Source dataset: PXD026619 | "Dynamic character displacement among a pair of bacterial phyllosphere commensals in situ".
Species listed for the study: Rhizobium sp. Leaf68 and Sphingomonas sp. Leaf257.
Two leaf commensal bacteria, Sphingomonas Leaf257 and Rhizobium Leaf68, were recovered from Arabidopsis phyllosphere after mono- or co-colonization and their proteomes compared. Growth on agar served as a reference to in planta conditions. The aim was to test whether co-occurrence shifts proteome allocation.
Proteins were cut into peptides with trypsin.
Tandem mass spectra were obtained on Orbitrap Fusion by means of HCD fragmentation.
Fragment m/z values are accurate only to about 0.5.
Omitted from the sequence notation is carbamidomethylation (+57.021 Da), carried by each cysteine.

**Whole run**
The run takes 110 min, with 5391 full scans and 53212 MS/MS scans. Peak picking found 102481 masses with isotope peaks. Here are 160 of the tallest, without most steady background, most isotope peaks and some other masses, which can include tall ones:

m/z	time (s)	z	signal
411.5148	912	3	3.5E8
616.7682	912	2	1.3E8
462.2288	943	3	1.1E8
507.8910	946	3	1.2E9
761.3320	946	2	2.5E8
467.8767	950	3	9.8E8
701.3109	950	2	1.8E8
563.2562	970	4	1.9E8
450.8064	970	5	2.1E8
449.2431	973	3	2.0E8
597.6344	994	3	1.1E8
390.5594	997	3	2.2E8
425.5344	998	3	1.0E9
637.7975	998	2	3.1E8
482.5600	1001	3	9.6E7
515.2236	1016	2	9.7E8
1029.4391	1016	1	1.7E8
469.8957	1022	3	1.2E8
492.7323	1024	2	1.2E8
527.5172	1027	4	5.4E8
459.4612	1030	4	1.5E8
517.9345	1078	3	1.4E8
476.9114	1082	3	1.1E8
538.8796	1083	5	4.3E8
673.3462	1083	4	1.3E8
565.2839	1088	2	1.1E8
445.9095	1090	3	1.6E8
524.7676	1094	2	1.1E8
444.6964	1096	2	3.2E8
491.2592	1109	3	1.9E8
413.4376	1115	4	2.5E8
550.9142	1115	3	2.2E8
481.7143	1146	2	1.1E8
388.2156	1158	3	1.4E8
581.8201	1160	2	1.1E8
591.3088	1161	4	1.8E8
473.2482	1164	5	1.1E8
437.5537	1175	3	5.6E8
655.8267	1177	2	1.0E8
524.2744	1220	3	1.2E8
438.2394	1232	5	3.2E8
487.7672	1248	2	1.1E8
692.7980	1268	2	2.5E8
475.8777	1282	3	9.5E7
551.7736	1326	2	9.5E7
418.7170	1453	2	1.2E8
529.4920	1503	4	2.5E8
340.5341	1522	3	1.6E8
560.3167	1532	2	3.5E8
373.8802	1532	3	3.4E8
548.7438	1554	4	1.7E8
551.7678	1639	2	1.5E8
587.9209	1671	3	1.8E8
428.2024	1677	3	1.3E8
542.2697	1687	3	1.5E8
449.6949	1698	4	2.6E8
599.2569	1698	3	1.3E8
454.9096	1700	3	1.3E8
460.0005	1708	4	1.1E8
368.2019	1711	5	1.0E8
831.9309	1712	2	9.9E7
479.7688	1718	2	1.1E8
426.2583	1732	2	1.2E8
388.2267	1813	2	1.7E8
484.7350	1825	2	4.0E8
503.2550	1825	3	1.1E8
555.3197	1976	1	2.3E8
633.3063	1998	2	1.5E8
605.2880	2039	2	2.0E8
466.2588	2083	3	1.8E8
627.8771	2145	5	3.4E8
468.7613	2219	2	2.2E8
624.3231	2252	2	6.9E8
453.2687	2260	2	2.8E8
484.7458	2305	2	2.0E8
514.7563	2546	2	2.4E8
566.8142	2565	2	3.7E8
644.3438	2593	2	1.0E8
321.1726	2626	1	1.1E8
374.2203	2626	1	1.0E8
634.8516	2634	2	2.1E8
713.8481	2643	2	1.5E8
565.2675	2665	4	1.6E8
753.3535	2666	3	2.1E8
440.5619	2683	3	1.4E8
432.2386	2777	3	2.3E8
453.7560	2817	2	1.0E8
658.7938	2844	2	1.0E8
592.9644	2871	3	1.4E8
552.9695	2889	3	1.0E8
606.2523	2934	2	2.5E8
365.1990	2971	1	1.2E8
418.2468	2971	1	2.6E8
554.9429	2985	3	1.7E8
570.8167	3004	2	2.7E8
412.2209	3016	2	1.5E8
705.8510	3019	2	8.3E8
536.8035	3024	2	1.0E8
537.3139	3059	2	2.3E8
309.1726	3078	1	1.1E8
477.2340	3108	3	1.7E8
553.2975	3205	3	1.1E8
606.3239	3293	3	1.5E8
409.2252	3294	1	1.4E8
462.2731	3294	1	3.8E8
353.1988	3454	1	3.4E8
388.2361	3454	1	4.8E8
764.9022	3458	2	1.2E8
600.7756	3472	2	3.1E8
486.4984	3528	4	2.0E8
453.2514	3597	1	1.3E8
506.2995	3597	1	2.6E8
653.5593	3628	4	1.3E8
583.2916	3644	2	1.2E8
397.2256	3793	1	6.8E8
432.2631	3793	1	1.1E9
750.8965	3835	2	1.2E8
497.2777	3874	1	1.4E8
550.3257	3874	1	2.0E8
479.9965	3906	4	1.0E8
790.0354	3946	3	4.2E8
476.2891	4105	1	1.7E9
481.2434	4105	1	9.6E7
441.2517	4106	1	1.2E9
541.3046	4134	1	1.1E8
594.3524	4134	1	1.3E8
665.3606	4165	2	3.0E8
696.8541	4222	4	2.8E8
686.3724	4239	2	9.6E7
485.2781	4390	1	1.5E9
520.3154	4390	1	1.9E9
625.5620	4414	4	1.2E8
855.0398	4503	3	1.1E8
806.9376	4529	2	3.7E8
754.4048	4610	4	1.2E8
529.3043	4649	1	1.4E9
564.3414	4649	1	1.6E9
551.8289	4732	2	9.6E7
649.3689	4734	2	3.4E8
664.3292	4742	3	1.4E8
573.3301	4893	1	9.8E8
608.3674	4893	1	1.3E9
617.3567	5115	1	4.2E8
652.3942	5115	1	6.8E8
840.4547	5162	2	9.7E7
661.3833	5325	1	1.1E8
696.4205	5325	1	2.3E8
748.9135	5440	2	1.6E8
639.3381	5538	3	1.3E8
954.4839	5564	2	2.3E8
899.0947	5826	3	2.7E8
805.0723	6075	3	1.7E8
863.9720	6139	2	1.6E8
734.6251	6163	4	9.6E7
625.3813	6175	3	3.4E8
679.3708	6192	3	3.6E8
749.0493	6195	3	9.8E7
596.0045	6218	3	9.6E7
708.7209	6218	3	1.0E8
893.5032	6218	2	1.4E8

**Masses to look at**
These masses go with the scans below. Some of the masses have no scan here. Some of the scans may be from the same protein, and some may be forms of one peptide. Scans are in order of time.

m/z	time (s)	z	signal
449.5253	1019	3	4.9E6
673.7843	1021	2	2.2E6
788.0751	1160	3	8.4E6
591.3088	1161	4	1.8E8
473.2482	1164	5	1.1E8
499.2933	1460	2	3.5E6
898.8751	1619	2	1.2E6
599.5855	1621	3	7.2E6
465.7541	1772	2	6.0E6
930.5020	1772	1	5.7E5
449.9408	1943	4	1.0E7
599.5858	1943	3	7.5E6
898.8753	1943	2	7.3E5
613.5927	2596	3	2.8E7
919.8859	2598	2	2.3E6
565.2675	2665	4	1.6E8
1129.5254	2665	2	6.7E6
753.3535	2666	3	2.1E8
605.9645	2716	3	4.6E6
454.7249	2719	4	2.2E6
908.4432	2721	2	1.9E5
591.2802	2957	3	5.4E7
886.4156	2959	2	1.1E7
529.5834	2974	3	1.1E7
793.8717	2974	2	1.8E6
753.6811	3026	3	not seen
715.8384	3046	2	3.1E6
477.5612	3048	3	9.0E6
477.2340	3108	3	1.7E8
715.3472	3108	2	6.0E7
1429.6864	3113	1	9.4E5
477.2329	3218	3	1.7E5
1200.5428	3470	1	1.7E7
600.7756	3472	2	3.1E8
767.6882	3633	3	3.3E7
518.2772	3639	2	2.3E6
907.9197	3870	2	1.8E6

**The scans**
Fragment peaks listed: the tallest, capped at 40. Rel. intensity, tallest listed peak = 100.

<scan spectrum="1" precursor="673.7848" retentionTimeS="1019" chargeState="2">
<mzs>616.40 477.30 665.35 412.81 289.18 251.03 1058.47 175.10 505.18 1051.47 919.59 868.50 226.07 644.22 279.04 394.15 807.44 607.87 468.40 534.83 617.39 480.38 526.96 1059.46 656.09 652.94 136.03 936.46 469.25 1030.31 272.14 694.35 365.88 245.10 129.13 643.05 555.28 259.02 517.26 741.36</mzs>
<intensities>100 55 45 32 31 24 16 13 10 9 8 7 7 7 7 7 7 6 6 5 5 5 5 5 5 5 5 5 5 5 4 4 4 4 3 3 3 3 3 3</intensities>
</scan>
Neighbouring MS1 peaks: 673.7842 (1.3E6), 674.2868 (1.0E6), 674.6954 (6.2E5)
Peptide: DYDEYRSENR [0.99]
Protein: DUF2171 domain-containing protein (N4G62_07690, A0ABU5LPN5, Sphingomonas sanguinis)
Assignments: {"y1": 175.10, "y2": 289.18, "y6++": 412.81, "y7++": 477.30, "y8++": 534.83, "y9++": 616.40, "b2": 279.04, "b3": 394.15, "b8": 1058.47, "y2-NH3": 272.14, "y5-NH3": 644.22, "y6-NH3": 807.44, "y7-NH3": 936.46, "y8-NH3": 1051.47, "a2": 251.03, "b4-H2O or y4": 505.18, "imm(Y)": 136.03, "b8 M+1": 1059.46}

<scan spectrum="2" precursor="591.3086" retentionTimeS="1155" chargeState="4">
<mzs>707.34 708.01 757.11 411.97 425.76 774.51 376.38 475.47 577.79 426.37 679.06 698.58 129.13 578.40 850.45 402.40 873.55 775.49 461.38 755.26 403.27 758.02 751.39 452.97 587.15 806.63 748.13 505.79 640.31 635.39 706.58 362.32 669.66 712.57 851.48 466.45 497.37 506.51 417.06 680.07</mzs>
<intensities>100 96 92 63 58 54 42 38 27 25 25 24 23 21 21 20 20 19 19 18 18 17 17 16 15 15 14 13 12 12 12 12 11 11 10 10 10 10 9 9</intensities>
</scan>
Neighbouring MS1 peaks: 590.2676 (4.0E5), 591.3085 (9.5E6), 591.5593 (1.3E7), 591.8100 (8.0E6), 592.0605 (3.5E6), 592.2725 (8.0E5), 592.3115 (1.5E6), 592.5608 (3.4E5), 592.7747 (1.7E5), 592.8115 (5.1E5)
Peptide: VKEHQEVVGSDGSHVGTVDKVR [0.99]
Protein: DUF2171 domain-containing protein (N4G62_07690, A0ABU5LPN5, Sphingomonas sanguinis)
Assignments: {"y3": 402.40, "y7": 774.51, "y8": 873.55, "y9++": 505.79, "y11++": 577.79, "y12++": 635.39, "y13++": 679.06, "y13+++": 452.97, "y14++": 707.34, "y15++": 757.11, "y16++": 806.63, "y20+++": 712.57, "y21+++": 755.26, "b6": 751.39, "b6++": 376.38, "b7": 850.45, "b7++": 425.76, "b8++": 475.47, "prec-H2O++++": 587.15, "y7 M+1": 775.49, "b7 M+1": 851.48}

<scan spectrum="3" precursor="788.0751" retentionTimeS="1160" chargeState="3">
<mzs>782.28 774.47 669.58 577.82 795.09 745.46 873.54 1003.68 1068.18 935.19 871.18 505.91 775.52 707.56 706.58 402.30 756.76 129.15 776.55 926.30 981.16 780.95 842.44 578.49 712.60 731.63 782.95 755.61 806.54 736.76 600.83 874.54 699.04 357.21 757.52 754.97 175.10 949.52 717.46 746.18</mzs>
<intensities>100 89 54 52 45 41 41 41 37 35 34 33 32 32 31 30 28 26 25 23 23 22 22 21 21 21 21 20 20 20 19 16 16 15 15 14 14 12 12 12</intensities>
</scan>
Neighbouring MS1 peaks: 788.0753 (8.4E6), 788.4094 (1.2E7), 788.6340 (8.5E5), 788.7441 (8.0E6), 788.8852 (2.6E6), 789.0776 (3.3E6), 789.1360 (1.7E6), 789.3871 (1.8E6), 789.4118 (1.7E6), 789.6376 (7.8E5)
The same neutral mass as scan 2, at another charge and at about the same time. Shared peaks include scan 2's y7, y8, y9++, y11++, y14++, y15++, y16++ and y20+++.
Peptide: VKEHQEVVGSDGSHVGTVDKVR [0.99]
Protein: DUF2171 domain-containing protein (N4G62_07690, A0ABU5LPN5, Sphingomonas sanguinis)
Assignments: {"y1": 175.10, "y3": 402.30, "y6": 717.46, "y7": 774.47, "y8": 873.54, "y9++": 505.91, "y11++": 577.82, "y14++": 707.56, "y15++": 756.76, "y16++": 806.54, "y17++": 871.18, "y18++": 935.19, "y19++": 1003.68, "y19+++": 669.58, "y20++": 1068.18, "y20+++": 712.60, "b3": 357.21, "b8": 949.52, "b14++": 745.46, "b15++": 795.09, "b19++": 981.16, "b14-H2O++ or b14-NH3++": 736.76, "prec-H2O+++": 782.28, "y7 M+1": 775.52, "y8 M+1": 874.54}

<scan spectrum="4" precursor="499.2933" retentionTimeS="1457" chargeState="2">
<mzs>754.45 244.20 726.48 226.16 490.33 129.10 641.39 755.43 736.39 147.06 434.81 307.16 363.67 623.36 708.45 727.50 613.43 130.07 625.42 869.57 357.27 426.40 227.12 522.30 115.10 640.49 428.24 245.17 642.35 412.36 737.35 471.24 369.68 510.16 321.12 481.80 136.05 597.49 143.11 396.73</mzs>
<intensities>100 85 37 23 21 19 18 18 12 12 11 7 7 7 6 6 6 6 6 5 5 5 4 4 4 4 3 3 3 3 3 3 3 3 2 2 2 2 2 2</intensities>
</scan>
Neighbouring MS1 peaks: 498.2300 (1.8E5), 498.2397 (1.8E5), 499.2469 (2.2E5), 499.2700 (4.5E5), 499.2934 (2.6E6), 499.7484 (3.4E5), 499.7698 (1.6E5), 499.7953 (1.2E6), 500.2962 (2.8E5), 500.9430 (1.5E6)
Peptide: EGQRGLLPK [0.99]
Protein: DUF2171 domain-containing protein (N4G62_07690, A0ABU5LPN5, Sphingomonas sanguinis)
Assignments: {"y1": 147.06, "y2": 244.20, "y3": 357.27, "y8++": 434.81, "b4": 471.24, "b6": 641.39, "b7": 754.45, "y1-H2O": 129.10, "y2-H2O": 226.16, "b6-H2O": 623.36, "b7-H2O": 736.39, "a6": 613.43, "a7": 726.48, "prec-H2O++": 490.33, "b6 M+1": 642.35, "b7 M+1": 755.43}

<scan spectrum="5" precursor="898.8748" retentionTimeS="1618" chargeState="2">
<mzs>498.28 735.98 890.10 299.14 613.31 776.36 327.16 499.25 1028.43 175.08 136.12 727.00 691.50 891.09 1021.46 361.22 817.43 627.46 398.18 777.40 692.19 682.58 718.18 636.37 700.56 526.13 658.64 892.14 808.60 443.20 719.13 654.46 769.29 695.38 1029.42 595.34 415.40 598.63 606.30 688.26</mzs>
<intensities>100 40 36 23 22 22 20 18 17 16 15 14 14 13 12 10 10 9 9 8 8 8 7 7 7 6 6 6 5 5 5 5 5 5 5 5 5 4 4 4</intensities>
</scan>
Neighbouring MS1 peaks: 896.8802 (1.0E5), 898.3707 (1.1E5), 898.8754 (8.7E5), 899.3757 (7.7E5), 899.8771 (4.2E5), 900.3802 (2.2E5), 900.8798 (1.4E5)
Peptide: YYAQQDHDYN[Deamidated]HWR [0.95]
Protein: DUF2171 domain-containing protein (N4G62_07690, A0ABU5LPN5, Sphingomonas sanguinis)
Assignments: {"y1": 175.08, "y2": 361.22, "y3": 498.28, "y4": 613.31, "y5": 776.36, "y7": 1028.43, "y10++": 700.56, "y11++": 735.98, "y12++": 817.43, "b2": 327.16, "b3": 398.18, "b4": 526.13, "b5": 654.46, "b6": 769.29, "b8": 1021.46, "y4-H2O": 595.34, "y9-H2O++": 627.46, "y10-H2O++": 691.50, "y11-H2O++": 727.00, "a2": 299.14, "prec-H2O++": 890.10, "y3 M+1": 499.25, "y5 M+1": 777.40, "y7 M+1": 1029.42}

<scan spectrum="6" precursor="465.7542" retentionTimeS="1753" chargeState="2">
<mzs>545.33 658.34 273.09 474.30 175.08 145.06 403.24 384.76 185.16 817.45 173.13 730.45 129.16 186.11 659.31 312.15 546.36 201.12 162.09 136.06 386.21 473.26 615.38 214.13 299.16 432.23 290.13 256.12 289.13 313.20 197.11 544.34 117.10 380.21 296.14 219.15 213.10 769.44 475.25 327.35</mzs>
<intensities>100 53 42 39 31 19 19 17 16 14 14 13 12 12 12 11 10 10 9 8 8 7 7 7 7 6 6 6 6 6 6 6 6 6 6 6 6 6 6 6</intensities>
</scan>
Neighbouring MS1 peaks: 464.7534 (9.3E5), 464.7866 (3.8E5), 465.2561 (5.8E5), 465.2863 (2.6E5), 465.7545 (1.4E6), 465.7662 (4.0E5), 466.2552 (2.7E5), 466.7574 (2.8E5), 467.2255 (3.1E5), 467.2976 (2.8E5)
Peptide: SGQIAALDR [0.99]
Protein: DUF2171 domain-containing protein (N4G62_07690, A0ABU5LPN5, Sphingomonas sanguinis)
Assignments: {"y1": 175.08, "y2": 290.13, "y3": 403.24, "y4": 474.30, "y5": 545.33, "y6": 658.34, "b2": 145.06, "b3": 273.09, "y7-NH3": 769.44, "y7-H2O++": 384.76, "b3-NH3": 256.12, "a2": 117.10, "y4 M+1": 475.25, "y5 M+1": 546.36, "y6 M+1": 659.31}

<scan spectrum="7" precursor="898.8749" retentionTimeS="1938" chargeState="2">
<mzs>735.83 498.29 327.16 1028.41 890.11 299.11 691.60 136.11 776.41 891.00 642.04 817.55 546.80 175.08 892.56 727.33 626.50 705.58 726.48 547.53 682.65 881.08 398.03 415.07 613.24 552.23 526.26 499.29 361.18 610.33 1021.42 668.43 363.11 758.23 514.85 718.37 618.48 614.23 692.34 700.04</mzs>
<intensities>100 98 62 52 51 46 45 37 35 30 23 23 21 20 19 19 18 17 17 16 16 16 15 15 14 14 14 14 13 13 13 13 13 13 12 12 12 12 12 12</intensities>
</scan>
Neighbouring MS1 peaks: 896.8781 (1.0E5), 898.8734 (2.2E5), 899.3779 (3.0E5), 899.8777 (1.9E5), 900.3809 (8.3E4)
Same precursor as scan 5, but 5 min later. Recurring here: scan 5's y1, y2, y3, y4, y5, y7, y11++ and y12++.
Peptide: YYAQQDHDYN[Deamidated]HWR [0.95]
Protein: DUF2171 domain-containing protein (N4G62_07690, A0ABU5LPN5, Sphingomonas sanguinis)
Assignments: {"y1": 175.08, "y2": 361.18, "y3": 498.29, "y4": 613.24, "y5": 776.41, "y7": 1028.41, "y7++": 514.85, "y11++": 735.83, "y12++": 817.55, "b2": 327.16, "b3": 398.03, "b4": 526.26, "b8": 1021.42, "y5-H2O": 758.23, "a2": 299.11, "prec-H2O++": 890.11, "y3 M+1": 499.29}

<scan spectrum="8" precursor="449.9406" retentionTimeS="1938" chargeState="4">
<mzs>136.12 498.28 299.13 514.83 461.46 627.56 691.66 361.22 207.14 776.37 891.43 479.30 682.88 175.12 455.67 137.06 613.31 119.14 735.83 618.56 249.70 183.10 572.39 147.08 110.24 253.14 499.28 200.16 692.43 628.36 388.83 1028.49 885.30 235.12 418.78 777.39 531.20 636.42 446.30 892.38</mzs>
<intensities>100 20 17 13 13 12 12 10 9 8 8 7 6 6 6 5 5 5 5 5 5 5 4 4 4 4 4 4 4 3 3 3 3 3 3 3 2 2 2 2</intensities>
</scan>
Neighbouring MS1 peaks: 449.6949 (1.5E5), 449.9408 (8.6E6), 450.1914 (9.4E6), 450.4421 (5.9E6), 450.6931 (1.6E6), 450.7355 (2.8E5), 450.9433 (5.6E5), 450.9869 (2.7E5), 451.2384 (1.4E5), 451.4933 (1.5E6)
The same neutral mass as scan 5, in a different charge state, but 5 min later. Recurring here: that scan's y1, y2, y3, y4, y5, y7 and y11++.
Peptide: YYAQQDHDYN[Deamidated]HWR [0.99]
Protein: DUF2171 domain-containing protein (N4G62_07690, A0ABU5LPN5, Sphingomonas sanguinis)
Assignments: {"y1": 175.12, "y2": 361.22, "y3": 498.28, "y3++": 249.70, "y4": 613.31, "y5": 776.37, "y5++": 388.83, "y6": 891.43, "y6++": 446.30, "y7": 1028.49, "y7++": 514.83, "y8++": 572.39, "y11++": 735.83, "y9-H2O++": 627.56, "a2": 299.13, "y10-H2O++ or y10-NH3++": 691.66, "imm(H)": 110.24, "imm(Y)": 136.12, "y3 M+1": 499.28, "y5 M+1": 777.39, "y6 M+1": 892.38}

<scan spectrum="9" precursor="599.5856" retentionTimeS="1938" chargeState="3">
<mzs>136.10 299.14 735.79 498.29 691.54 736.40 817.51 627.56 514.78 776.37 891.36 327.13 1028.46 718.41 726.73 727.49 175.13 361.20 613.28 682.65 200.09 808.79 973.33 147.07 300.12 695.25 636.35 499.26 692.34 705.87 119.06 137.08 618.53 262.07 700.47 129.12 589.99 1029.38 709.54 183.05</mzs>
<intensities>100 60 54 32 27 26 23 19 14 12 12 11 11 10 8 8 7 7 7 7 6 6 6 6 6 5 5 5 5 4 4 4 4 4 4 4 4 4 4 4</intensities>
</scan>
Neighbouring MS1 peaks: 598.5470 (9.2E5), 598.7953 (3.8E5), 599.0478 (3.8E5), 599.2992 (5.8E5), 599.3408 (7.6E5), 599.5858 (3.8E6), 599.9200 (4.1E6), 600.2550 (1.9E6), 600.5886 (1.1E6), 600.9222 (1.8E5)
Same neutral mass as scan 5, at another charge, but 5 min later. Recurring here: that scan's y2, y3, y4, y5, y7, y10++, y11++ and y12++.
Peptide: YYAQQDHDYN[Deamidated]HWR [0.98]
Protein: DUF2171 domain-containing protein (N4G62_07690, A0ABU5LPN5, Sphingomonas sanguinis)
Assignments: {"y1": 175.13, "y2": 361.20, "y3": 498.29, "y4": 613.28, "y5": 776.37, "y6": 891.36, "y7": 1028.46, "y7++": 514.78, "y10++": 700.47, "y11++": 735.79, "y12++": 817.51, "b2": 327.13, "y10-H2O++": 691.54, "y11-H2O++": 726.73, "a2": 299.14, "imm(Y)": 136.10, "y3 M+1": 499.26, "y7 M+1": 1029.38}

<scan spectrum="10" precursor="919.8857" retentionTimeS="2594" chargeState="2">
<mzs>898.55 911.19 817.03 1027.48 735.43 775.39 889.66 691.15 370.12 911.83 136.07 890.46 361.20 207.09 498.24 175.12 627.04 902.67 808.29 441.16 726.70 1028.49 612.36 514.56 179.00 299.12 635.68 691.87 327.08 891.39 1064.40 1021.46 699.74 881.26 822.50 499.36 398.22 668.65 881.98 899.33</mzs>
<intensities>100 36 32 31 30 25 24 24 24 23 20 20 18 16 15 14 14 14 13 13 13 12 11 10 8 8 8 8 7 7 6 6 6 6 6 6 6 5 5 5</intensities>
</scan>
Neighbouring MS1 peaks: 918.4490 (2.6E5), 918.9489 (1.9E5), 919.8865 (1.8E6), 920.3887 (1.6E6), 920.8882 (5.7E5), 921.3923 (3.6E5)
Relative to scan 7, this peptide measures about 42.02 Da heavier. Recurring here: scan 7's y1, y2, y3, y7++ and y11++.
Peptide: [Carbamyl]-YYAQQDHDYNHWR [0.90]
Protein: DUF2171 domain-containing protein (N4G62_07690, A0ABU5LPN5, Sphingomonas sanguinis)
Assignments: {"y1": 175.12, "y2": 361.20, "y3": 498.24, "y4": 612.36, "y5": 775.39, "y7": 1027.48, "y7++": 514.56, "y9++": 635.68, "y10++": 699.74, "y11++": 735.43, "y12++": 817.03, "b1": 207.09, "b2": 370.12, "b3": 441.16, "b8": 1064.40, "a1": 179.00, "prec-H2O++": 911.19, "imm(Y)": 136.07, "y3 M+1": 499.36, "y7 M+1": 1028.49}

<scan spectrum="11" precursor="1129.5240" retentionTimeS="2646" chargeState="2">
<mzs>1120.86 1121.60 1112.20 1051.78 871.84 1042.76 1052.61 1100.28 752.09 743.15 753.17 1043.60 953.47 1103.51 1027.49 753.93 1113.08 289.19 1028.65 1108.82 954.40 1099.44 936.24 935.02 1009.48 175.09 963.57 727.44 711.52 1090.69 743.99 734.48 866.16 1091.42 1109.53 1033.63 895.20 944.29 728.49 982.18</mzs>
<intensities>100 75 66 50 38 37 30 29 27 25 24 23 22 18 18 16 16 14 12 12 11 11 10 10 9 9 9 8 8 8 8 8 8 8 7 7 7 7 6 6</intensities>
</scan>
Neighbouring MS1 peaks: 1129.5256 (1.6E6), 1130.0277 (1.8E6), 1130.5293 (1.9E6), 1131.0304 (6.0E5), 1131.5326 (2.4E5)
Peptide: SGQIAALDRDYDEYRSENR [0.90]
Protein: DUF2171 domain-containing protein (N4G62_07690, A0ABU5LPN5, Sphingomonas sanguinis)
Assignments: {"y1": 175.09, "y2": 289.19, "y7": 953.47, "y11++": 752.09, "y13++": 866.16, "b10": 1027.49, "b18++": 1042.76, "b10-H2O": 1009.48, "prec-H2O++": 1120.86, "y7 M+1": 954.40, "b10 M+1": 1028.65}

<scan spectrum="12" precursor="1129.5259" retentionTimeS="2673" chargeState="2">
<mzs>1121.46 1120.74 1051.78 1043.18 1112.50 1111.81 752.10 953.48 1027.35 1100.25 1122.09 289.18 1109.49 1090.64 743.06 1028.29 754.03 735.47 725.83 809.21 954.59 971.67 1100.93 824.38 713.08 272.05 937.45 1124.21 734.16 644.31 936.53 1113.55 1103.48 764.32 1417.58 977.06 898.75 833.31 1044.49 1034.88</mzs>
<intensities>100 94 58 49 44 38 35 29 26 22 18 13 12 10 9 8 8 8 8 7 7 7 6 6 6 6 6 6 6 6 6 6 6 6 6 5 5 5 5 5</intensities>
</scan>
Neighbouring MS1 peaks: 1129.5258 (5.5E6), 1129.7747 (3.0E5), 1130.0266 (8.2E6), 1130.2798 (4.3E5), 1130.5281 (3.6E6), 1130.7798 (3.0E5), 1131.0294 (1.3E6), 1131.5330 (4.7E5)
The same precursor as scan 11 and at about the same time. The peaks in common include scan 11's b10, y2, y7 and y11++.
Peptide: SGQIAALDRDYDEYRSENR [0.90]
Protein: DUF2171 domain-containing protein (N4G62_07690, A0ABU5LPN5, Sphingomonas sanguinis)
Assignments: {"y2": 289.18, "y6": 824.38, "y7": 953.48, "y11++": 752.10, "y12++": 809.21, "b10": 1027.35, "y2-NH3": 272.05, "y5-NH3": 644.31, "y7-NH3": 936.53, "y11-H2O++": 743.06, "b13-NH3": 1417.58, "prec-H2O++": 1120.74, "prec-NH3++": 1121.46, "y7 M+1": 954.59, "b10 M+1": 1028.29}

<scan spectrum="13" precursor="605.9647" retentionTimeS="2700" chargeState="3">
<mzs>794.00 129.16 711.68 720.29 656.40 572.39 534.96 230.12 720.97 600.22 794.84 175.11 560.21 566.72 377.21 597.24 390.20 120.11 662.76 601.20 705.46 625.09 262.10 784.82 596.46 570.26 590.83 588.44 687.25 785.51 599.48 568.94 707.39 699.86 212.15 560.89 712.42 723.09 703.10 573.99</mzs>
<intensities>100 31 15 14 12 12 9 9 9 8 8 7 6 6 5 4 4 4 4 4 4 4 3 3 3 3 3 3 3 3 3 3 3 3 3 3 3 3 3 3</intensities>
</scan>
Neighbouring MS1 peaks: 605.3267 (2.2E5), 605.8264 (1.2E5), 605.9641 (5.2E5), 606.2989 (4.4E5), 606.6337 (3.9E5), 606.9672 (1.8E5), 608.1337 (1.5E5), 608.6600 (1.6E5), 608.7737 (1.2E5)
Peptide: TKFQNEFSSWRTER [0.99]
Protein: DUF2171 domain-containing protein (N4G62_07690, A0ABU5LPN5, Sphingomonas sanguinis)
Assignments: {"y1": 175.11, "y8++": 534.96, "y9++": 599.48, "y10++": 656.40, "y12++": 794.00, "y13+++": 572.39, "b2": 230.12, "b3": 377.21, "b2-H2O": 212.15, "y11-H2O++ or y11-NH3++": 711.68, "y11++ or a6": 720.29, "imm(F)": 120.11}

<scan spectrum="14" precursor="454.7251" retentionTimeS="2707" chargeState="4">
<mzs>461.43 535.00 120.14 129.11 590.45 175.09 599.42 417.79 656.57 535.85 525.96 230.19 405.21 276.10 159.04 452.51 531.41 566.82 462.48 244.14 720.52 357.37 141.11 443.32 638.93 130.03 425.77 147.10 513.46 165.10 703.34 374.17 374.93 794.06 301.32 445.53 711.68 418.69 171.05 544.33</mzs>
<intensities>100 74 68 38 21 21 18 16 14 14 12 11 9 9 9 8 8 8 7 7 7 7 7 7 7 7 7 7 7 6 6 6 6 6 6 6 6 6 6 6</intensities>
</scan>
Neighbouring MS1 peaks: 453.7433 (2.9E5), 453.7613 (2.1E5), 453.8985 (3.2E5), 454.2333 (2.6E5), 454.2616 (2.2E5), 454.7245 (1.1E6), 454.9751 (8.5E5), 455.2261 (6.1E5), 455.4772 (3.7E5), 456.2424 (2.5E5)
Same neutral mass as scan 13, at another charge and at about the same time. Shared peaks include that scan's b2, y1, y8++, y9++, y10++ and y12++.
Peptide: TKFQNEFSSWRTER [0.99]
Protein: DUF2171 domain-containing protein (N4G62_07690, A0ABU5LPN5, Sphingomonas sanguinis)
Assignments: {"y1": 175.09, "y3": 405.21, "y5++": 374.17, "y6++": 417.79, "y7++": 461.43, "y8++": 535.00, "y9++": 599.42, "y10++": 656.57, "y11++": 720.52, "y12++": 794.06, "b2": 230.19, "y4-NH3": 544.33, "y7-H2O++": 452.51, "y9-H2O++": 590.45, "imm(F)": 120.14, "imm(W)": 159.04}

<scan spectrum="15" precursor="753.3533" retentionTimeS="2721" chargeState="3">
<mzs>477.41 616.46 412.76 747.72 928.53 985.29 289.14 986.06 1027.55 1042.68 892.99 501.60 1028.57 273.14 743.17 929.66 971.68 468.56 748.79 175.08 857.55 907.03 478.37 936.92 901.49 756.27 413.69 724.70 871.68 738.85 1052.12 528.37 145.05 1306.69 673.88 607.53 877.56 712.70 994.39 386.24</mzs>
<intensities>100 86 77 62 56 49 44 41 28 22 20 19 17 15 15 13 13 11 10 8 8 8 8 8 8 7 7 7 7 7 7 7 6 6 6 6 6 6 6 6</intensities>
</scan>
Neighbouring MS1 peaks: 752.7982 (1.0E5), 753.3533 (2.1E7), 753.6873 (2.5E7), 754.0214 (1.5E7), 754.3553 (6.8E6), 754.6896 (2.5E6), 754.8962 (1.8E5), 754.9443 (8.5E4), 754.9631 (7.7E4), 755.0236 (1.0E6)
The same neutral mass as scan 11, in a different charge state. Recurring here: scan 11's b10, b18++, y1 and y2.
Peptide: SGQIAALDRDYDEYRSENR [0.99]
Protein: DUF2171 domain-containing protein (N4G62_07690, A0ABU5LPN5, Sphingomonas sanguinis)
Assignments: {"y1": 175.08, "y2": 289.14, "y6++": 412.76, "y7++": 477.41, "y9++": 616.46, "y10++": 673.88, "y11+++": 501.60, "y14++": 901.49, "y15++": 936.92, "y18+++": 724.70, "b2": 145.05, "b3": 273.14, "b4": 386.24, "b6": 528.37, "b8": 756.27, "b10": 1027.55, "b15++": 877.56, "b17++": 985.29, "b18++": 1042.68, "y11-H2O++ or y11-NH3++": 743.17, "prec-H2O+++": 747.72, "b10 M+1": 1028.57}

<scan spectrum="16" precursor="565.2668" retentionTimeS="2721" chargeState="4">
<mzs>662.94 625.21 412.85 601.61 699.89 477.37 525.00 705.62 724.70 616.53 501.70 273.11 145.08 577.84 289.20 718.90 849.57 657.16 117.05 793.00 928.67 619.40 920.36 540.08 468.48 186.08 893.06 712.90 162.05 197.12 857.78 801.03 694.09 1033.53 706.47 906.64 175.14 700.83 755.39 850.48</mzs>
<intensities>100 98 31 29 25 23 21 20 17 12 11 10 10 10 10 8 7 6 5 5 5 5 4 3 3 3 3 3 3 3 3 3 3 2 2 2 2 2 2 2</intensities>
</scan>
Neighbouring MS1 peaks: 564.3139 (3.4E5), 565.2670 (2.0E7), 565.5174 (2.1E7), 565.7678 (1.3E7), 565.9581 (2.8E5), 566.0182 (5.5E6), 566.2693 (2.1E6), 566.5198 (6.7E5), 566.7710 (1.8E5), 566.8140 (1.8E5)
The same neutral mass as scan 15, in a different charge state and at about the same time. Recurring here: that scan's b3, y1, y2, y6++, y7++, y9++, y11+++ and y18+++.
Peptide: SGQIAALDRDYDEYRSENR [0.99]
Protein: DUF2171 domain-containing protein (N4G62_07690, A0ABU5LPN5, Sphingomonas sanguinis)
Assignments: {"y1": 175.14, "y2": 289.20, "y6++": 412.85, "y7++": 477.37, "y9++": 616.53, "y11+++": 501.70, "y12+++": 540.08, "y13+++": 577.84, "y14+++": 601.61, "y15+++": 625.21, "y16+++": 662.94, "y17+++": 705.62, "y18+++": 724.70, "b2": 145.08, "b3": 273.11, "b18-H2O++": 1033.53, "a2": 117.05}

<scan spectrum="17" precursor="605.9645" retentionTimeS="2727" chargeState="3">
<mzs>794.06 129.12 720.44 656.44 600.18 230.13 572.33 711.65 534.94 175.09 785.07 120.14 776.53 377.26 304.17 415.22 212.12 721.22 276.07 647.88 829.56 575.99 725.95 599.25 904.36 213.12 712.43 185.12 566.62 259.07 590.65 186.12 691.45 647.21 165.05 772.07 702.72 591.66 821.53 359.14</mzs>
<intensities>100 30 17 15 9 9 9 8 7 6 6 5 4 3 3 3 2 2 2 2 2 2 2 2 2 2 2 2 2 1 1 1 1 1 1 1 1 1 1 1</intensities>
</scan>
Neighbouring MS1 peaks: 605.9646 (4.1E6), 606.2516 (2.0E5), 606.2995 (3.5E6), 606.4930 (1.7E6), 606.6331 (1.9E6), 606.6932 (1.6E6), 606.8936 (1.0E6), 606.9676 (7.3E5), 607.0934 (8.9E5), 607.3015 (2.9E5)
Same neutral mass as scan 14, in a different charge state and at about the same time. Recurring here: that scan's b2, y1, y8++, y10++, y11++ and y12++.
Peptide: TKFQNEFSSWRTER [0.99]
Protein: DUF2171 domain-containing protein (N4G62_07690, A0ABU5LPN5, Sphingomonas sanguinis)
Assignments: {"y1": 175.09, "y2": 304.17, "y8++": 534.94, "y10++": 656.44, "y11++": 720.44, "y12++": 794.06, "y13+++": 572.33, "b2": 230.13, "b3": 377.26, "y12-H2O++": 785.07, "b2-H2O": 212.12, "y11-H2O++ or y11-NH3++": 711.65, "prec-H2O+++": 600.18, "imm(F)": 120.14}

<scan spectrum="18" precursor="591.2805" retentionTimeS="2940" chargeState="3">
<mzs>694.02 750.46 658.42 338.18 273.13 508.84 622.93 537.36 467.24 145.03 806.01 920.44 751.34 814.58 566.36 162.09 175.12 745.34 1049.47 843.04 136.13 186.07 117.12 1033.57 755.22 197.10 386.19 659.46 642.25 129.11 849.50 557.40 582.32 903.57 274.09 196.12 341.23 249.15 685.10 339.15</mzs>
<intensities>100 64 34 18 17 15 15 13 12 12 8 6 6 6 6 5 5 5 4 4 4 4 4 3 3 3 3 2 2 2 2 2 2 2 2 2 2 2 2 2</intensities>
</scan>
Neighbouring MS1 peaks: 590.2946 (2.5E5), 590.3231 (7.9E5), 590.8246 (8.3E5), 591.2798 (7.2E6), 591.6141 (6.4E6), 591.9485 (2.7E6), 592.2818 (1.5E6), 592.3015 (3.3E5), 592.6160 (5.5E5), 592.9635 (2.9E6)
Against scan 11, the neutral mass is about 486.21 Da lighter. Shared peaks include that scan's y1. Shifted by that mass, divided by the ion's charge: that scan's y7 to 467.24 (y3 here), y11++ to 508.84 (y7++ here), y13++ to 622.93 (y9++ here).
Peptide: SGQIAALDRDYDEYR [0.99]
Protein: DUF2171 domain-containing protein (N4G62_07690, A0ABU5LPN5, Sphingomonas sanguinis)
Assignments: {"y1": 175.12, "y2": 338.18, "y3": 467.24, "y4": 582.32, "y5": 745.34, "y7++": 508.84, "y8++": 566.36, "y9++": 622.93, "y10++": 658.42, "y11++": 694.02, "y12++": 750.46, "y13++": 814.58, "y14++": 843.04, "b2": 145.03, "b3": 273.13, "b4": 386.19, "y8-H2O++": 557.40, "y13-H2O+++": 537.36, "a2": 117.12, "imm(Y)": 136.13}

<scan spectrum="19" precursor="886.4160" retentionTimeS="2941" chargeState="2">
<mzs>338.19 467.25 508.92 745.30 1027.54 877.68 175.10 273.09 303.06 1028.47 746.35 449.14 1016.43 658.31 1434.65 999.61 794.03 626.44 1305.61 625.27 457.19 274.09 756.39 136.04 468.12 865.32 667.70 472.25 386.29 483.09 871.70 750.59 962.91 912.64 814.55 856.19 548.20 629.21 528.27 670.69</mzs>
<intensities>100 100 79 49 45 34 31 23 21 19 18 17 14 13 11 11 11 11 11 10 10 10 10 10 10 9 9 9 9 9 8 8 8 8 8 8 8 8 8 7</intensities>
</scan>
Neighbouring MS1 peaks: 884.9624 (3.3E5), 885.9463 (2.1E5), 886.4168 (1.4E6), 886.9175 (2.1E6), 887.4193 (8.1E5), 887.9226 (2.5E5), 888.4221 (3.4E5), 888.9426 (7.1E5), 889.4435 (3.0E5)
Same neutral mass as scan 18, in a different charge state and at about the same time. Recurring here: that scan's y1, y2, y3, y5, y7++, y10++, y12++ and y13++.
Peptide: SGQIAALDRDYDEYR [0.99]
Protein: DUF2171 domain-containing protein (N4G62_07690, A0ABU5LPN5, Sphingomonas sanguinis)
Assignments: {"y1": 175.10, "y2": 338.19, "y3": 467.25, "y5": 745.30, "y7": 1016.43, "y7++": 508.92, "y10++": 658.31, "y12++": 750.59, "y13++": 814.55, "b3": 273.09, "b4": 386.29, "b5": 457.19, "b6": 528.27, "b8": 756.39, "b9": 912.64, "b10": 1027.54, "b12": 1305.61, "b13": 1434.65, "y3-H2O": 449.14, "prec-H2O++": 877.68, "imm(Y)": 136.04, "y3 M+1": 468.12, "y5 M+1": 746.35, "b10 M+1": 1028.47}

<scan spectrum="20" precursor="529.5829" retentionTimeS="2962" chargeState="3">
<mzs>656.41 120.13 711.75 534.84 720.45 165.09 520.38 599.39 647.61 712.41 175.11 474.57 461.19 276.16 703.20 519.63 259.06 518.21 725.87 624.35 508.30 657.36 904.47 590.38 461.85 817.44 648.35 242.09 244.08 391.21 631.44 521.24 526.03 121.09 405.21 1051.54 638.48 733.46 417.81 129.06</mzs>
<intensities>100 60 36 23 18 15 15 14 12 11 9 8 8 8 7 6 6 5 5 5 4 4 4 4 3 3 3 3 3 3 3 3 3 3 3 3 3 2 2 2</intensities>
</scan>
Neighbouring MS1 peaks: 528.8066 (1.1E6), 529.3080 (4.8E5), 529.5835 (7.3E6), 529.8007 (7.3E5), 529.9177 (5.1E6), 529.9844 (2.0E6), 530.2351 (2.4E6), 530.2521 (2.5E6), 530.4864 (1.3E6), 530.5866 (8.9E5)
Against scan 14, this peptide measures about 229.14 Da lighter. Recurring here: scan 14's y1, y3, y6++, y7++, y8++, y9++, y10++ and y11++.
Peptide: FQNEFSSWRTER [0.99]
Protein: DUF2171 domain-containing protein (N4G62_07690, A0ABU5LPN5, Sphingomonas sanguinis)
Assignments: {"y1": 175.11, "y3": 405.21, "y6++": 417.81, "y7++": 461.19, "y8++": 534.84, "y9++": 599.39, "y10++": 656.41, "y11++": 720.45, "b2": 276.16, "y6-NH3": 817.44, "y7-NH3": 904.47, "y8-NH3": 1051.54, "y9-H2O++": 590.38, "y10-H2O++": 647.61, "b2-NH3": 259.06, "b5-H2O": 648.35, "y11-H2O++ or y11-NH3++": 711.75, "imm(F)": 120.13}

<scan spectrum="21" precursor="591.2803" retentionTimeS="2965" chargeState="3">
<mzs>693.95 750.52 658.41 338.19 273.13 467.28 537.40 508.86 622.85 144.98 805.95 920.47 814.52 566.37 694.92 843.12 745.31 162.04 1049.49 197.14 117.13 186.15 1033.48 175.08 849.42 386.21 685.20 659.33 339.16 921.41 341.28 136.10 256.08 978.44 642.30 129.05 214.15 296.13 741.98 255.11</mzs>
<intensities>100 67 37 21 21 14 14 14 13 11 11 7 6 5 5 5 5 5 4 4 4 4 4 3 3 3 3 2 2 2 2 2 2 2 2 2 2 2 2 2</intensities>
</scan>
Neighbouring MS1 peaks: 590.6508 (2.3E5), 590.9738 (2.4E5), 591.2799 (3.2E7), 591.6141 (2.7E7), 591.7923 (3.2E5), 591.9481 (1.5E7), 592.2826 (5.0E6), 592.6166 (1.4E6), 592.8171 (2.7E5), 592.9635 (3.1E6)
Same precursor as scan 18 and at about the same time. Recurring here: scan 18's y7++, y8++, y9++, y10++, y11++, y12++, y13++ and y14++.
Peptide: SGQIAALDRDYDEYR [0.99]
Protein: DUF2171 domain-containing protein (N4G62_07690, A0ABU5LPN5, Sphingomonas sanguinis)
Assignments: {"y1": 175.08, "y2": 338.19, "y3": 467.28, "y5": 745.31, "y7++": 508.86, "y8++": 566.37, "y9++": 622.85, "y10++": 658.41, "y11++": 693.95, "y12++": 750.52, "y13++": 814.52, "y14++": 843.12, "b2": 144.98, "b3": 273.13, "b4": 386.21, "y13-H2O+++": 537.40, "b3-NH3": 256.08, "a2": 117.13, "imm(Y)": 136.10}

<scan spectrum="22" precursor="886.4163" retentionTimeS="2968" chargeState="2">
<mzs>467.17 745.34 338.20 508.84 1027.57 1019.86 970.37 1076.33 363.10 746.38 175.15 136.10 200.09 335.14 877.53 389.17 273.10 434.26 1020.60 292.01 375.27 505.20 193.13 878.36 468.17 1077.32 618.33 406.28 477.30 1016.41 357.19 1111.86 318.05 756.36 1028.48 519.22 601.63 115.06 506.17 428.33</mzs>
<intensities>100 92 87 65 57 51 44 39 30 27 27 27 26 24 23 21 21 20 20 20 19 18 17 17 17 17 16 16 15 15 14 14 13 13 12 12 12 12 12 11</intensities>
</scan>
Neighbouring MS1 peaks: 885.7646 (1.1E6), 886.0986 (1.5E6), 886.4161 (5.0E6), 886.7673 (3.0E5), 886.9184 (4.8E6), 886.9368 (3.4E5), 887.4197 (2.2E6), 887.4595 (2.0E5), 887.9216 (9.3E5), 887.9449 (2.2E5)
Same precursor as scan 19 and at about the same time. Recurring here: scan 19's b8, b10, y1, y2, y3, y5, y7 and y7++.
Peptide: SGQIAALDRDYDEYR [0.90]
Protein: DUF2171 domain-containing protein (N4G62_07690, A0ABU5LPN5, Sphingomonas sanguinis)
Assignments: {"y1": 175.15, "y2": 338.20, "y3": 467.17, "y5": 745.34, "y7": 1016.41, "y7++": 508.84, "b3": 273.10, "b8": 756.36, "b10": 1027.57, "prec-H2O++": 877.53, "imm(Y)": 136.10, "y3 M+1": 468.17, "y5 M+1": 746.38, "b10 M+1": 1028.48}

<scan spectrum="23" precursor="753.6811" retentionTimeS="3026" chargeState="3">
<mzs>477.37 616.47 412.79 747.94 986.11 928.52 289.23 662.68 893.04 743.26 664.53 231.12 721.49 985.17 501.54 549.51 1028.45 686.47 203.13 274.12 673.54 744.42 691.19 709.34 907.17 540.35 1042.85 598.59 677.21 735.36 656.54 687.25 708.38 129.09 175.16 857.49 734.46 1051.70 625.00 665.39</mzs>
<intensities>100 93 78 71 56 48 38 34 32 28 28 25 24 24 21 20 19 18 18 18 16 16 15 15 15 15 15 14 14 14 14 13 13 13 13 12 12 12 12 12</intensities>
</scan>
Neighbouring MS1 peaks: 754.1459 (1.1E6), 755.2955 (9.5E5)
Relative to scan 16, the neutral mass is about 0.98 Da heavier. Shared peaks include that scan's y1, y2, y6++, y7++, y9++ and y16+++.
Peptide: SGQ[Deamidated]IAALDRDYDEYRSENR [0.85]
Protein: DUF2171 domain-containing protein (N4G62_07690, A0ABU5LPN5, Sphingomonas sanguinis)
Assignments: {"y1": 175.16, "y2": 289.23, "y6++": 412.79, "y7++": 477.37, "y9++": 616.47, "y16+++": 662.68, "b3": 274.12, "b10": 1028.45, "b17++": 986.11, "b18++": 1042.85, "b13-H2O++": 709.34, "prec-H2O+++": 747.94}

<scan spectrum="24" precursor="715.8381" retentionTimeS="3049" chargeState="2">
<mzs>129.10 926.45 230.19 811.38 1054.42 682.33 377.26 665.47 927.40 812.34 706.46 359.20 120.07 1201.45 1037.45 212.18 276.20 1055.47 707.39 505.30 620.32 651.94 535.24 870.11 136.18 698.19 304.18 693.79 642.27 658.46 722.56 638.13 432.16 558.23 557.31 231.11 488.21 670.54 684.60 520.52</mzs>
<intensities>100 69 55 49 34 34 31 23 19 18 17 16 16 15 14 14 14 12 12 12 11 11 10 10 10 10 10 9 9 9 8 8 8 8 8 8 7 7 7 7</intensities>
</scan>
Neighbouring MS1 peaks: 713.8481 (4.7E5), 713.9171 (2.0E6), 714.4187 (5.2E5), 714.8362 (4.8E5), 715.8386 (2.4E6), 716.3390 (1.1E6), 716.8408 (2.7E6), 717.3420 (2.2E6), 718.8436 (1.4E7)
Peptide: TKFQN[Deamidated]EFSSWR [0.99]
Protein: DUF2171 domain-containing protein (N4G62_07690, A0ABU5LPN5, Sphingomonas sanguinis)
Assignments: {"y4": 535.24, "y5": 682.33, "y6": 811.38, "y7": 926.45, "y8": 1054.42, "y9": 1201.45, "y10++": 665.47, "b2": 230.19, "b3": 377.26, "b4": 505.30, "b5": 620.32, "y8-NH3": 1037.45, "b2-H2O": 212.18, "b3-H2O": 359.20, "b4-NH3": 488.21, "imm(F)": 120.07, "y6 M+1": 812.34, "y7 M+1": 927.40, "y8 M+1": 1055.47}

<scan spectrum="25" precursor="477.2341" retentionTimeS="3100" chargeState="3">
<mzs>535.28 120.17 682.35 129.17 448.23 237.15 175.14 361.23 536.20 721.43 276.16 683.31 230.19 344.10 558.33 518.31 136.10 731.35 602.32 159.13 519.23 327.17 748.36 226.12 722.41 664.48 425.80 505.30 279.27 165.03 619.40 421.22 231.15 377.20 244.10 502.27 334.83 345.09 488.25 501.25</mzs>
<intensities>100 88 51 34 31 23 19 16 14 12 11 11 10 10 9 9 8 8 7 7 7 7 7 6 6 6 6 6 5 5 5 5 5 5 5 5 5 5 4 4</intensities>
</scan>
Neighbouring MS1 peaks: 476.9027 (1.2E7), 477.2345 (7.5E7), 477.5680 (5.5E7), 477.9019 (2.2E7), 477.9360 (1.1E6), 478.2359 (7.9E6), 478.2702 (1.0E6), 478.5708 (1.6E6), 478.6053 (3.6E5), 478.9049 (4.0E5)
Compared with scan 24, the neutral mass is about 0.98 Da lighter. The peaks in common include scan 24's b2, b3, b4, y4 and y5.
Peptide: TKFQNEFSSWR [0.99]
Protein: DUF2171 domain-containing protein (N4G62_07690, A0ABU5LPN5, Sphingomonas sanguinis)
Assignments: {"y1": 175.14, "y2": 361.23, "y3": 448.23, "y4": 535.28, "y5": 682.35, "b2": 230.19, "b3": 377.20, "b4": 505.30, "b6": 748.36, "y2-NH3": 344.10, "b4-NH3": 488.25, "b5-NH3": 602.32, "b6-NH3": 731.35, "y8-H2O++ or y4-NH3": 518.31, "imm(F)": 120.17, "imm(W)": 159.13, "y4 M+1": 536.20, "y5 M+1": 683.31}

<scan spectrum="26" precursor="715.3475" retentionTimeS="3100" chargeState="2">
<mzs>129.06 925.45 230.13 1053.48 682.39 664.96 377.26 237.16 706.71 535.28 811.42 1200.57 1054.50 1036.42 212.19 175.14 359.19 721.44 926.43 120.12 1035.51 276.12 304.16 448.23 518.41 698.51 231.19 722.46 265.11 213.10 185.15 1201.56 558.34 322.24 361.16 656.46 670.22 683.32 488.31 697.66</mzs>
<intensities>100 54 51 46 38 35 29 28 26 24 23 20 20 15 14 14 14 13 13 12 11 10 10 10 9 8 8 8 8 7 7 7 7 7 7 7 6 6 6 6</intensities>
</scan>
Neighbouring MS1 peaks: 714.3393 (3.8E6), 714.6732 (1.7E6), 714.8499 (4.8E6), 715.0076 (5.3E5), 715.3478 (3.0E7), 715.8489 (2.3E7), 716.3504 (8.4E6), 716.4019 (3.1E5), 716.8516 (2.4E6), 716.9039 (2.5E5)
The same neutral mass as scan 25, in a different charge state and at about the same time. Shared peaks include scan 25's b2, b3, y1, y2, y3, y4 and y5.
Peptide: TKFQNEFSSWR [0.99]
Protein: DUF2171 domain-containing protein (N4G62_07690, A0ABU5LPN5, Sphingomonas sanguinis)
Assignments: {"y1": 175.14, "y2": 361.16, "y3": 448.23, "y4": 535.28, "y5": 682.39, "y6": 811.42, "y7": 925.45, "y8": 1053.48, "y9": 1200.57, "y10++": 664.96, "b2": 230.13, "b3": 377.26, "y8-H2O": 1035.51, "y8-NH3": 1036.42, "y8-H2O++": 518.41, "b2-H2O": 212.19, "b3-H2O": 359.19, "b4-NH3": 488.31, "imm(F)": 120.12, "y5 M+1": 683.32, "y7 M+1": 926.43, "y8 M+1": 1054.50, "y9 M+1": 1201.56}

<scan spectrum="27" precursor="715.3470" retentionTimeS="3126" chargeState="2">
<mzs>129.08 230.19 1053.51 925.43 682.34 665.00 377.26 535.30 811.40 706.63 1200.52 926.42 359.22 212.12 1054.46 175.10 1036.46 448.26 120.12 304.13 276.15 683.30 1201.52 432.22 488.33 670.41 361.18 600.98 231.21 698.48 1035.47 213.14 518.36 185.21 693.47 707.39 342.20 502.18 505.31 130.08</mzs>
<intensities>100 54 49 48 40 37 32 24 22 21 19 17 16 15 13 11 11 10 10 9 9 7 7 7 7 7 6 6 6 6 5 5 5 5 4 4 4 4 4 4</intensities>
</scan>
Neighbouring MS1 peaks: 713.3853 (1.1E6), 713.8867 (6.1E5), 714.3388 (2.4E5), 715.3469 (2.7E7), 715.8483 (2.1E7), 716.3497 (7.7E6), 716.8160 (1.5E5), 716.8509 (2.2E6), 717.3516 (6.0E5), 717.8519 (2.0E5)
The same precursor as scan 26 and at about the same time. Shared peaks include that scan's y3, y4, y5, y6, y7, y8, y9 and y10++.
Peptide: TKFQNEFSSWR [0.99]
Protein: DUF2171 domain-containing protein (N4G62_07690, A0ABU5LPN5, Sphingomonas sanguinis)
Assignments: {"y1": 175.10, "y2": 361.18, "y3": 448.26, "y4": 535.30, "y5": 682.34, "y6": 811.40, "y7": 925.43, "y8": 1053.51, "y9": 1200.52, "y9++": 600.98, "y10++": 665.00, "b2": 230.19, "b3": 377.26, "b4": 505.31, "y8-H2O": 1035.47, "y8-NH3": 1036.46, "b2-H2O": 212.12, "b3-H2O": 359.22, "b4-NH3": 488.33, "prec-H2O++": 706.63, "imm(F)": 120.12, "y5 M+1": 683.30, "y7 M+1": 926.42, "y8 M+1": 1054.46, "y9 M+1": 1201.52}

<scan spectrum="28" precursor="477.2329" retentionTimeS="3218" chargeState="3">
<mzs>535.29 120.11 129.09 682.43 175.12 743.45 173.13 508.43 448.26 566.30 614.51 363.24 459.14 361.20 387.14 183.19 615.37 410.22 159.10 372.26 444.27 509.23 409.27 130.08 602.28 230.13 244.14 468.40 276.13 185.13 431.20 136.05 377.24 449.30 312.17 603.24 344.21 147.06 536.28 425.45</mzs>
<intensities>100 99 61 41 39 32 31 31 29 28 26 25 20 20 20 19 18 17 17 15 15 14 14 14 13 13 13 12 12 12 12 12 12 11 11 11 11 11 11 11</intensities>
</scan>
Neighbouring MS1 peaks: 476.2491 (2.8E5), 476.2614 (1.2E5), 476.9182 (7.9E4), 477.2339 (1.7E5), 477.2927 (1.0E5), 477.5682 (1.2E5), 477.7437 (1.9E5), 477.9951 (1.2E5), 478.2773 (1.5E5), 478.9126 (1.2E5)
The same neutral mass as scan 27, at another charge, but 2 min later. The peaks in common include scan 27's b2, b3, y1, y2, y3, y4 and y5.
Peptide: TKFQNEFSSWR [0.99]
Protein: DUF2171 domain-containing protein (N4G62_07690, A0ABU5LPN5, Sphingomonas sanguinis)
Assignments: {"y1": 175.12, "y2": 361.20, "y3": 448.26, "y4": 535.29, "y5": 682.43, "b2": 230.13, "b3": 377.24, "y2-NH3": 344.21, "y3-NH3": 431.20, "imm(F)": 120.11, "imm(W)": 159.10, "y3 M+1": 449.30, "y4 M+1": 536.28}

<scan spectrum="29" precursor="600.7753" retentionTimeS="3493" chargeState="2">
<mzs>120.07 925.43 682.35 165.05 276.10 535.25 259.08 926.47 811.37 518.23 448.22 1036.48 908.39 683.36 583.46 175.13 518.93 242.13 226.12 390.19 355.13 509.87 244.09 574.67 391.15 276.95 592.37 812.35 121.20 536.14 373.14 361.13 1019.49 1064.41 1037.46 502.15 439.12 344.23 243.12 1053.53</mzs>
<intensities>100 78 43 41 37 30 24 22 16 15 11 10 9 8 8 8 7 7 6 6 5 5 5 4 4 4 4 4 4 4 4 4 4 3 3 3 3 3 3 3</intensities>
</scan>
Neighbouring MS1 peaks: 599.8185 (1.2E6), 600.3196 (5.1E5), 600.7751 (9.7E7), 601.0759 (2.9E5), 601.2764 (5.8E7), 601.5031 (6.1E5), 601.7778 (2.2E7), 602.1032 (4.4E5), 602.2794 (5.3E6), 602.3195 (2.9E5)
Against scan 28, this peptide measures about 229.14 Da lighter. Shared peaks include that scan's y1, y2, y3, y4 and y5.
Peptide: FQNEFSSWR [0.99]
Protein: DUF2171 domain-containing protein (N4G62_07690, A0ABU5LPN5, Sphingomonas sanguinis)
Assignments: {"y1": 175.13, "y2": 361.13, "y3": 448.22, "y4": 535.25, "y5": 682.35, "y6": 811.37, "y7": 925.43, "y8": 1053.53, "b2": 276.10, "b3": 390.19, "y2-NH3": 344.23, "y7-NH3": 908.39, "y8-NH3": 1036.48, "b2-NH3": 259.08, "b3-NH3": 373.14, "b4-NH3": 502.15, "y4-NH3 or y8-H2O++": 518.23, "y4 M+1": 536.14, "y5 M+1": 683.36, "y7 M+1": 926.47, "y8-NH3 M+1": 1037.46}

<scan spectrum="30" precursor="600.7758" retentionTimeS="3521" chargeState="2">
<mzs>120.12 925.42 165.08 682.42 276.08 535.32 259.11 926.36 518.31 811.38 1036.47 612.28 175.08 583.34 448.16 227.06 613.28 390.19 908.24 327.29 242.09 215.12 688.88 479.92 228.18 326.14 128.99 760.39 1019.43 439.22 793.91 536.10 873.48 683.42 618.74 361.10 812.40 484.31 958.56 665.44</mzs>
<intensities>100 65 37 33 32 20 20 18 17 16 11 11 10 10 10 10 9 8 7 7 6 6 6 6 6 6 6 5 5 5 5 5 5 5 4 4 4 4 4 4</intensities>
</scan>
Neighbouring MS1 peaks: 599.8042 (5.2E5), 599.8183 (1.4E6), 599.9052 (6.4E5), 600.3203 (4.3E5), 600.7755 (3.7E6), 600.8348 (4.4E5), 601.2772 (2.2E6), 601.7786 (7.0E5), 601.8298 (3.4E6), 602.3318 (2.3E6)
The same precursor as scan 29 and at about the same time. Shared peaks include that scan's b3, y1, y2, y3, y4, y5, y6 and y7.
Peptide: FQNEFSSWR [0.99]
Protein: DUF2171 domain-containing protein (N4G62_07690, A0ABU5LPN5, Sphingomonas sanguinis)
Assignments: {"y1": 175.08, "y2": 361.10, "y3": 448.16, "y4": 535.32, "y5": 682.42, "y6": 811.38, "y7": 925.42, "b2": 276.08, "b3": 390.19, "y5-NH3": 665.44, "y8-NH3": 1036.47, "b2-NH3": 259.11, "y4-NH3 or y8-H2O++": 518.31, "y5 M+1": 683.42, "y7 M+1": 926.36}

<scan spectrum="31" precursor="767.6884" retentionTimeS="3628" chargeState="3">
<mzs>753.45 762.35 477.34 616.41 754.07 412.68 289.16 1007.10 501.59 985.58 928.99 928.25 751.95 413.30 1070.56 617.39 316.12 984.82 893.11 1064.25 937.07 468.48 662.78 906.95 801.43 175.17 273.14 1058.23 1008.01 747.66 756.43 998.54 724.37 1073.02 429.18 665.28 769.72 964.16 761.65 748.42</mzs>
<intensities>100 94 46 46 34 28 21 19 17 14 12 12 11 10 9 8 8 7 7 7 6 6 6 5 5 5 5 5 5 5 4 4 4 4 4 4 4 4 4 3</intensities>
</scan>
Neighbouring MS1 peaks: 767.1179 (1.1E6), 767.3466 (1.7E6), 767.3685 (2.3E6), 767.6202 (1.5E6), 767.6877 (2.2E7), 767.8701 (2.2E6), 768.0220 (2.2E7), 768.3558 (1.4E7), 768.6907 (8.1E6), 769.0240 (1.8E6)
Relative to scan 16, the neutral mass is about 43.01 Da heavier. Recurring here: scan 16's y1, y2, y6++, y7++, y9++, y11+++ and y16+++. Moved by the same mass: that scan's b3 to 316.12.
Peptide: [Carbamyl]-SGQIAALDRDYDEYRSENR [0.60]
Protein: DUF2171 domain-containing protein (N4G62_07690, A0ABU5LPN5, Sphingomonas sanguinis), if the peptide is right
Assignments: {"y1": 175.17, "y2": 289.16, "y6++": 412.68, "y7++": 477.34, "y9++": 616.41, "y11++": 751.95, "y11+++": 501.59, "y15++": 937.07, "y16+++": 662.78, "b3": 316.12, "b4": 429.18, "b10": 1070.56, "b17++": 1007.10, "b18++": 1064.25, "y15-H2O++ or y15-NH3++": 928.25}

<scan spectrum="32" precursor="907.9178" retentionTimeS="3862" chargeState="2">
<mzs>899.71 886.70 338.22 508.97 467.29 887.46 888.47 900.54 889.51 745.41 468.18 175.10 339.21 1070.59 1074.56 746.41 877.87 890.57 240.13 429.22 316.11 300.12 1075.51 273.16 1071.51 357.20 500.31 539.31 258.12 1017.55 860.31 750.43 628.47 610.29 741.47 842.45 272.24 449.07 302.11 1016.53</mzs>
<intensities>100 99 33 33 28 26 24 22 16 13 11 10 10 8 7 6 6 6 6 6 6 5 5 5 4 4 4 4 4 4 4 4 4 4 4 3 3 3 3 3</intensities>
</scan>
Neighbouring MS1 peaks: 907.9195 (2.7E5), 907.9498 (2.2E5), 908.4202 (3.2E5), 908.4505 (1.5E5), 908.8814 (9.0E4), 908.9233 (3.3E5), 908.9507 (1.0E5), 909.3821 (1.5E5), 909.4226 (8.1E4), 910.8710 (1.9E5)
Compared with scan 18, this peptide measures about 43.00 Da heavier. The peaks in common include that scan's y1, y2, y3, y5, y7++ and y12++. Moved by the same mass: that scan's b3 to 316.11, b4 to 429.22.
Peptide: [Carbamyl]-SGQIAALDRDYDEYR [0.85]
Protein: DUF2171 domain-containing protein (N4G62_07690, A0ABU5LPN5, Sphingomonas sanguinis)
Assignments: {"y1": 175.10, "y2": 338.22, "y3": 467.29, "y5": 745.41, "y6": 860.31, "y7": 1016.53, "y7++": 508.97, "y12++": 750.43, "b3": 316.11, "b4": 429.22, "b5": 500.31, "b10": 1070.59, "y6-H2O": 842.45, "y3 M+1": 468.18, "y5 M+1": 746.41, "b10 M+1": 1071.51}

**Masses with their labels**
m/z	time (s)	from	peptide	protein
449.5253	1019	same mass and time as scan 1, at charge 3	DYDEYRSENR	DUF2171 domain-containing protein (A0ABU5LPN5)
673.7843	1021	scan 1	DYDEYRSENR	DUF2171 domain-containing protein (A0ABU5LPN5)
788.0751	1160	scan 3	VKEHQEVVGSDGSHVGTVDKVR	DUF2171 domain-containing protein (A0ABU5LPN5)
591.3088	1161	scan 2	VKEHQEVVGSDGSHVGTVDKVR	DUF2171 domain-containing protein (A0ABU5LPN5)
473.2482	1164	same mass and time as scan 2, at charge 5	VKEHQEVVGSDGSHVGTVDKVR	DUF2171 domain-containing protein (A0ABU5LPN5)
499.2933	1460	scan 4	EGQRGLLPK	DUF2171 domain-containing protein (A0ABU5LPN5)
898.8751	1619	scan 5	YYAQQDHDYN[Deamidated]HWR	DUF2171 domain-containing protein (A0ABU5LPN5)
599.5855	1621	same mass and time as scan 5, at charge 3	YYAQQDHDYN[Deamidated]HWR	DUF2171 domain-containing protein (A0ABU5LPN5)
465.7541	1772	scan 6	SGQIAALDR	DUF2171 domain-containing protein (A0ABU5LPN5)
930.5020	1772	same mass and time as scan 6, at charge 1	SGQIAALDR	DUF2171 domain-containing protein (A0ABU5LPN5)
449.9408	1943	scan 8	YYAQQDHDYN[Deamidated]HWR	DUF2171 domain-containing protein (A0ABU5LPN5)
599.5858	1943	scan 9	YYAQQDHDYN[Deamidated]HWR	DUF2171 domain-containing protein (A0ABU5LPN5)
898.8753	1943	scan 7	YYAQQDHDYN[Deamidated]HWR	DUF2171 domain-containing protein (A0ABU5LPN5)
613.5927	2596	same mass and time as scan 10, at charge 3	[Carbamyl]-YYAQQDHDYNHWR	DUF2171 domain-containing protein (A0ABU5LPN5)
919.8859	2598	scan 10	[Carbamyl]-YYAQQDHDYNHWR	DUF2171 domain-containing protein (A0ABU5LPN5)
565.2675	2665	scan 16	SGQIAALDRDYDEYRSENR	DUF2171 domain-containing protein (A0ABU5LPN5)
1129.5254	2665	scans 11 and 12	SGQIAALDRDYDEYRSENR	DUF2171 domain-containing protein (A0ABU5LPN5)
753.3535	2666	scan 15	SGQIAALDRDYDEYRSENR	DUF2171 domain-containing protein (A0ABU5LPN5)
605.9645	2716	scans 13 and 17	TKFQNEFSSWRTER	DUF2171 domain-containing protein (A0ABU5LPN5)
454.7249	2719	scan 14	TKFQNEFSSWRTER	DUF2171 domain-containing protein (A0ABU5LPN5)
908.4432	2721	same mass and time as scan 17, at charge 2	TKFQNEFSSWRTER	DUF2171 domain-containing protein (A0ABU5LPN5)
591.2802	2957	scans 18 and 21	SGQIAALDRDYDEYR	DUF2171 domain-containing protein (A0ABU5LPN5)
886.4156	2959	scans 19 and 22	SGQIAALDRDYDEYR	DUF2171 domain-containing protein (A0ABU5LPN5)
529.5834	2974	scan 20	FQNEFSSWRTER	DUF2171 domain-containing protein (A0ABU5LPN5)
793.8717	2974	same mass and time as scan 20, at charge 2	FQNEFSSWRTER	DUF2171 domain-containing protein (A0ABU5LPN5)
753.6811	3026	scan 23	SGQ[Deamidated]IAALDRDYDEYRSENR	DUF2171 domain-containing protein (A0ABU5LPN5)
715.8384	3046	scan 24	TKFQN[Deamidated]EFSSWR	DUF2171 domain-containing protein (A0ABU5LPN5)
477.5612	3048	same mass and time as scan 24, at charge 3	TKFQN[Deamidated]EFSSWR	DUF2171 domain-containing protein (A0ABU5LPN5)
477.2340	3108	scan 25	TKFQNEFSSWR	DUF2171 domain-containing protein (A0ABU5LPN5)
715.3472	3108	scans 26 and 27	TKFQNEFSSWR	DUF2171 domain-containing protein (A0ABU5LPN5)
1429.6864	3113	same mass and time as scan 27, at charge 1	TKFQNEFSSWR	DUF2171 domain-containing protein (A0ABU5LPN5)
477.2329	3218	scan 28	TKFQNEFSSWR	DUF2171 domain-containing protein (A0ABU5LPN5)
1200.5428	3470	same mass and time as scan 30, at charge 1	FQNEFSSWR	DUF2171 domain-containing protein (A0ABU5LPN5)
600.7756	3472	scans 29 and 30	FQNEFSSWR	DUF2171 domain-containing protein (A0ABU5LPN5)
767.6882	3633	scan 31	[Carbamyl]-SGQIAALDRDYDEYRSENR (uncertain)	DUF2171 domain-containing protein (A0ABU5LPN5), if the peptide is right
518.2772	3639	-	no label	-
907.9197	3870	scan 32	[Carbamyl]-SGQIAALDRDYDEYR	DUF2171 domain-containing protein (A0ABU5LPN5)

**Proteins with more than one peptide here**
- Scans 1, 2, 3, 4, 5, 6, 7, 8, 9, 10, 11, 12, 13, 14, 15, 16, 17, 18, 19, 20, 21, 22, 23, 24, 25, 26, 27, 28, 29, 30 and 32: 11 peptides of DUF2171 domain-containing protein (N4G62_07690, A0ABU5LPN5, Sphingomonas sanguinis). These scans cover residues 226-302 of its 433 residues. Scan 31 may belong here too.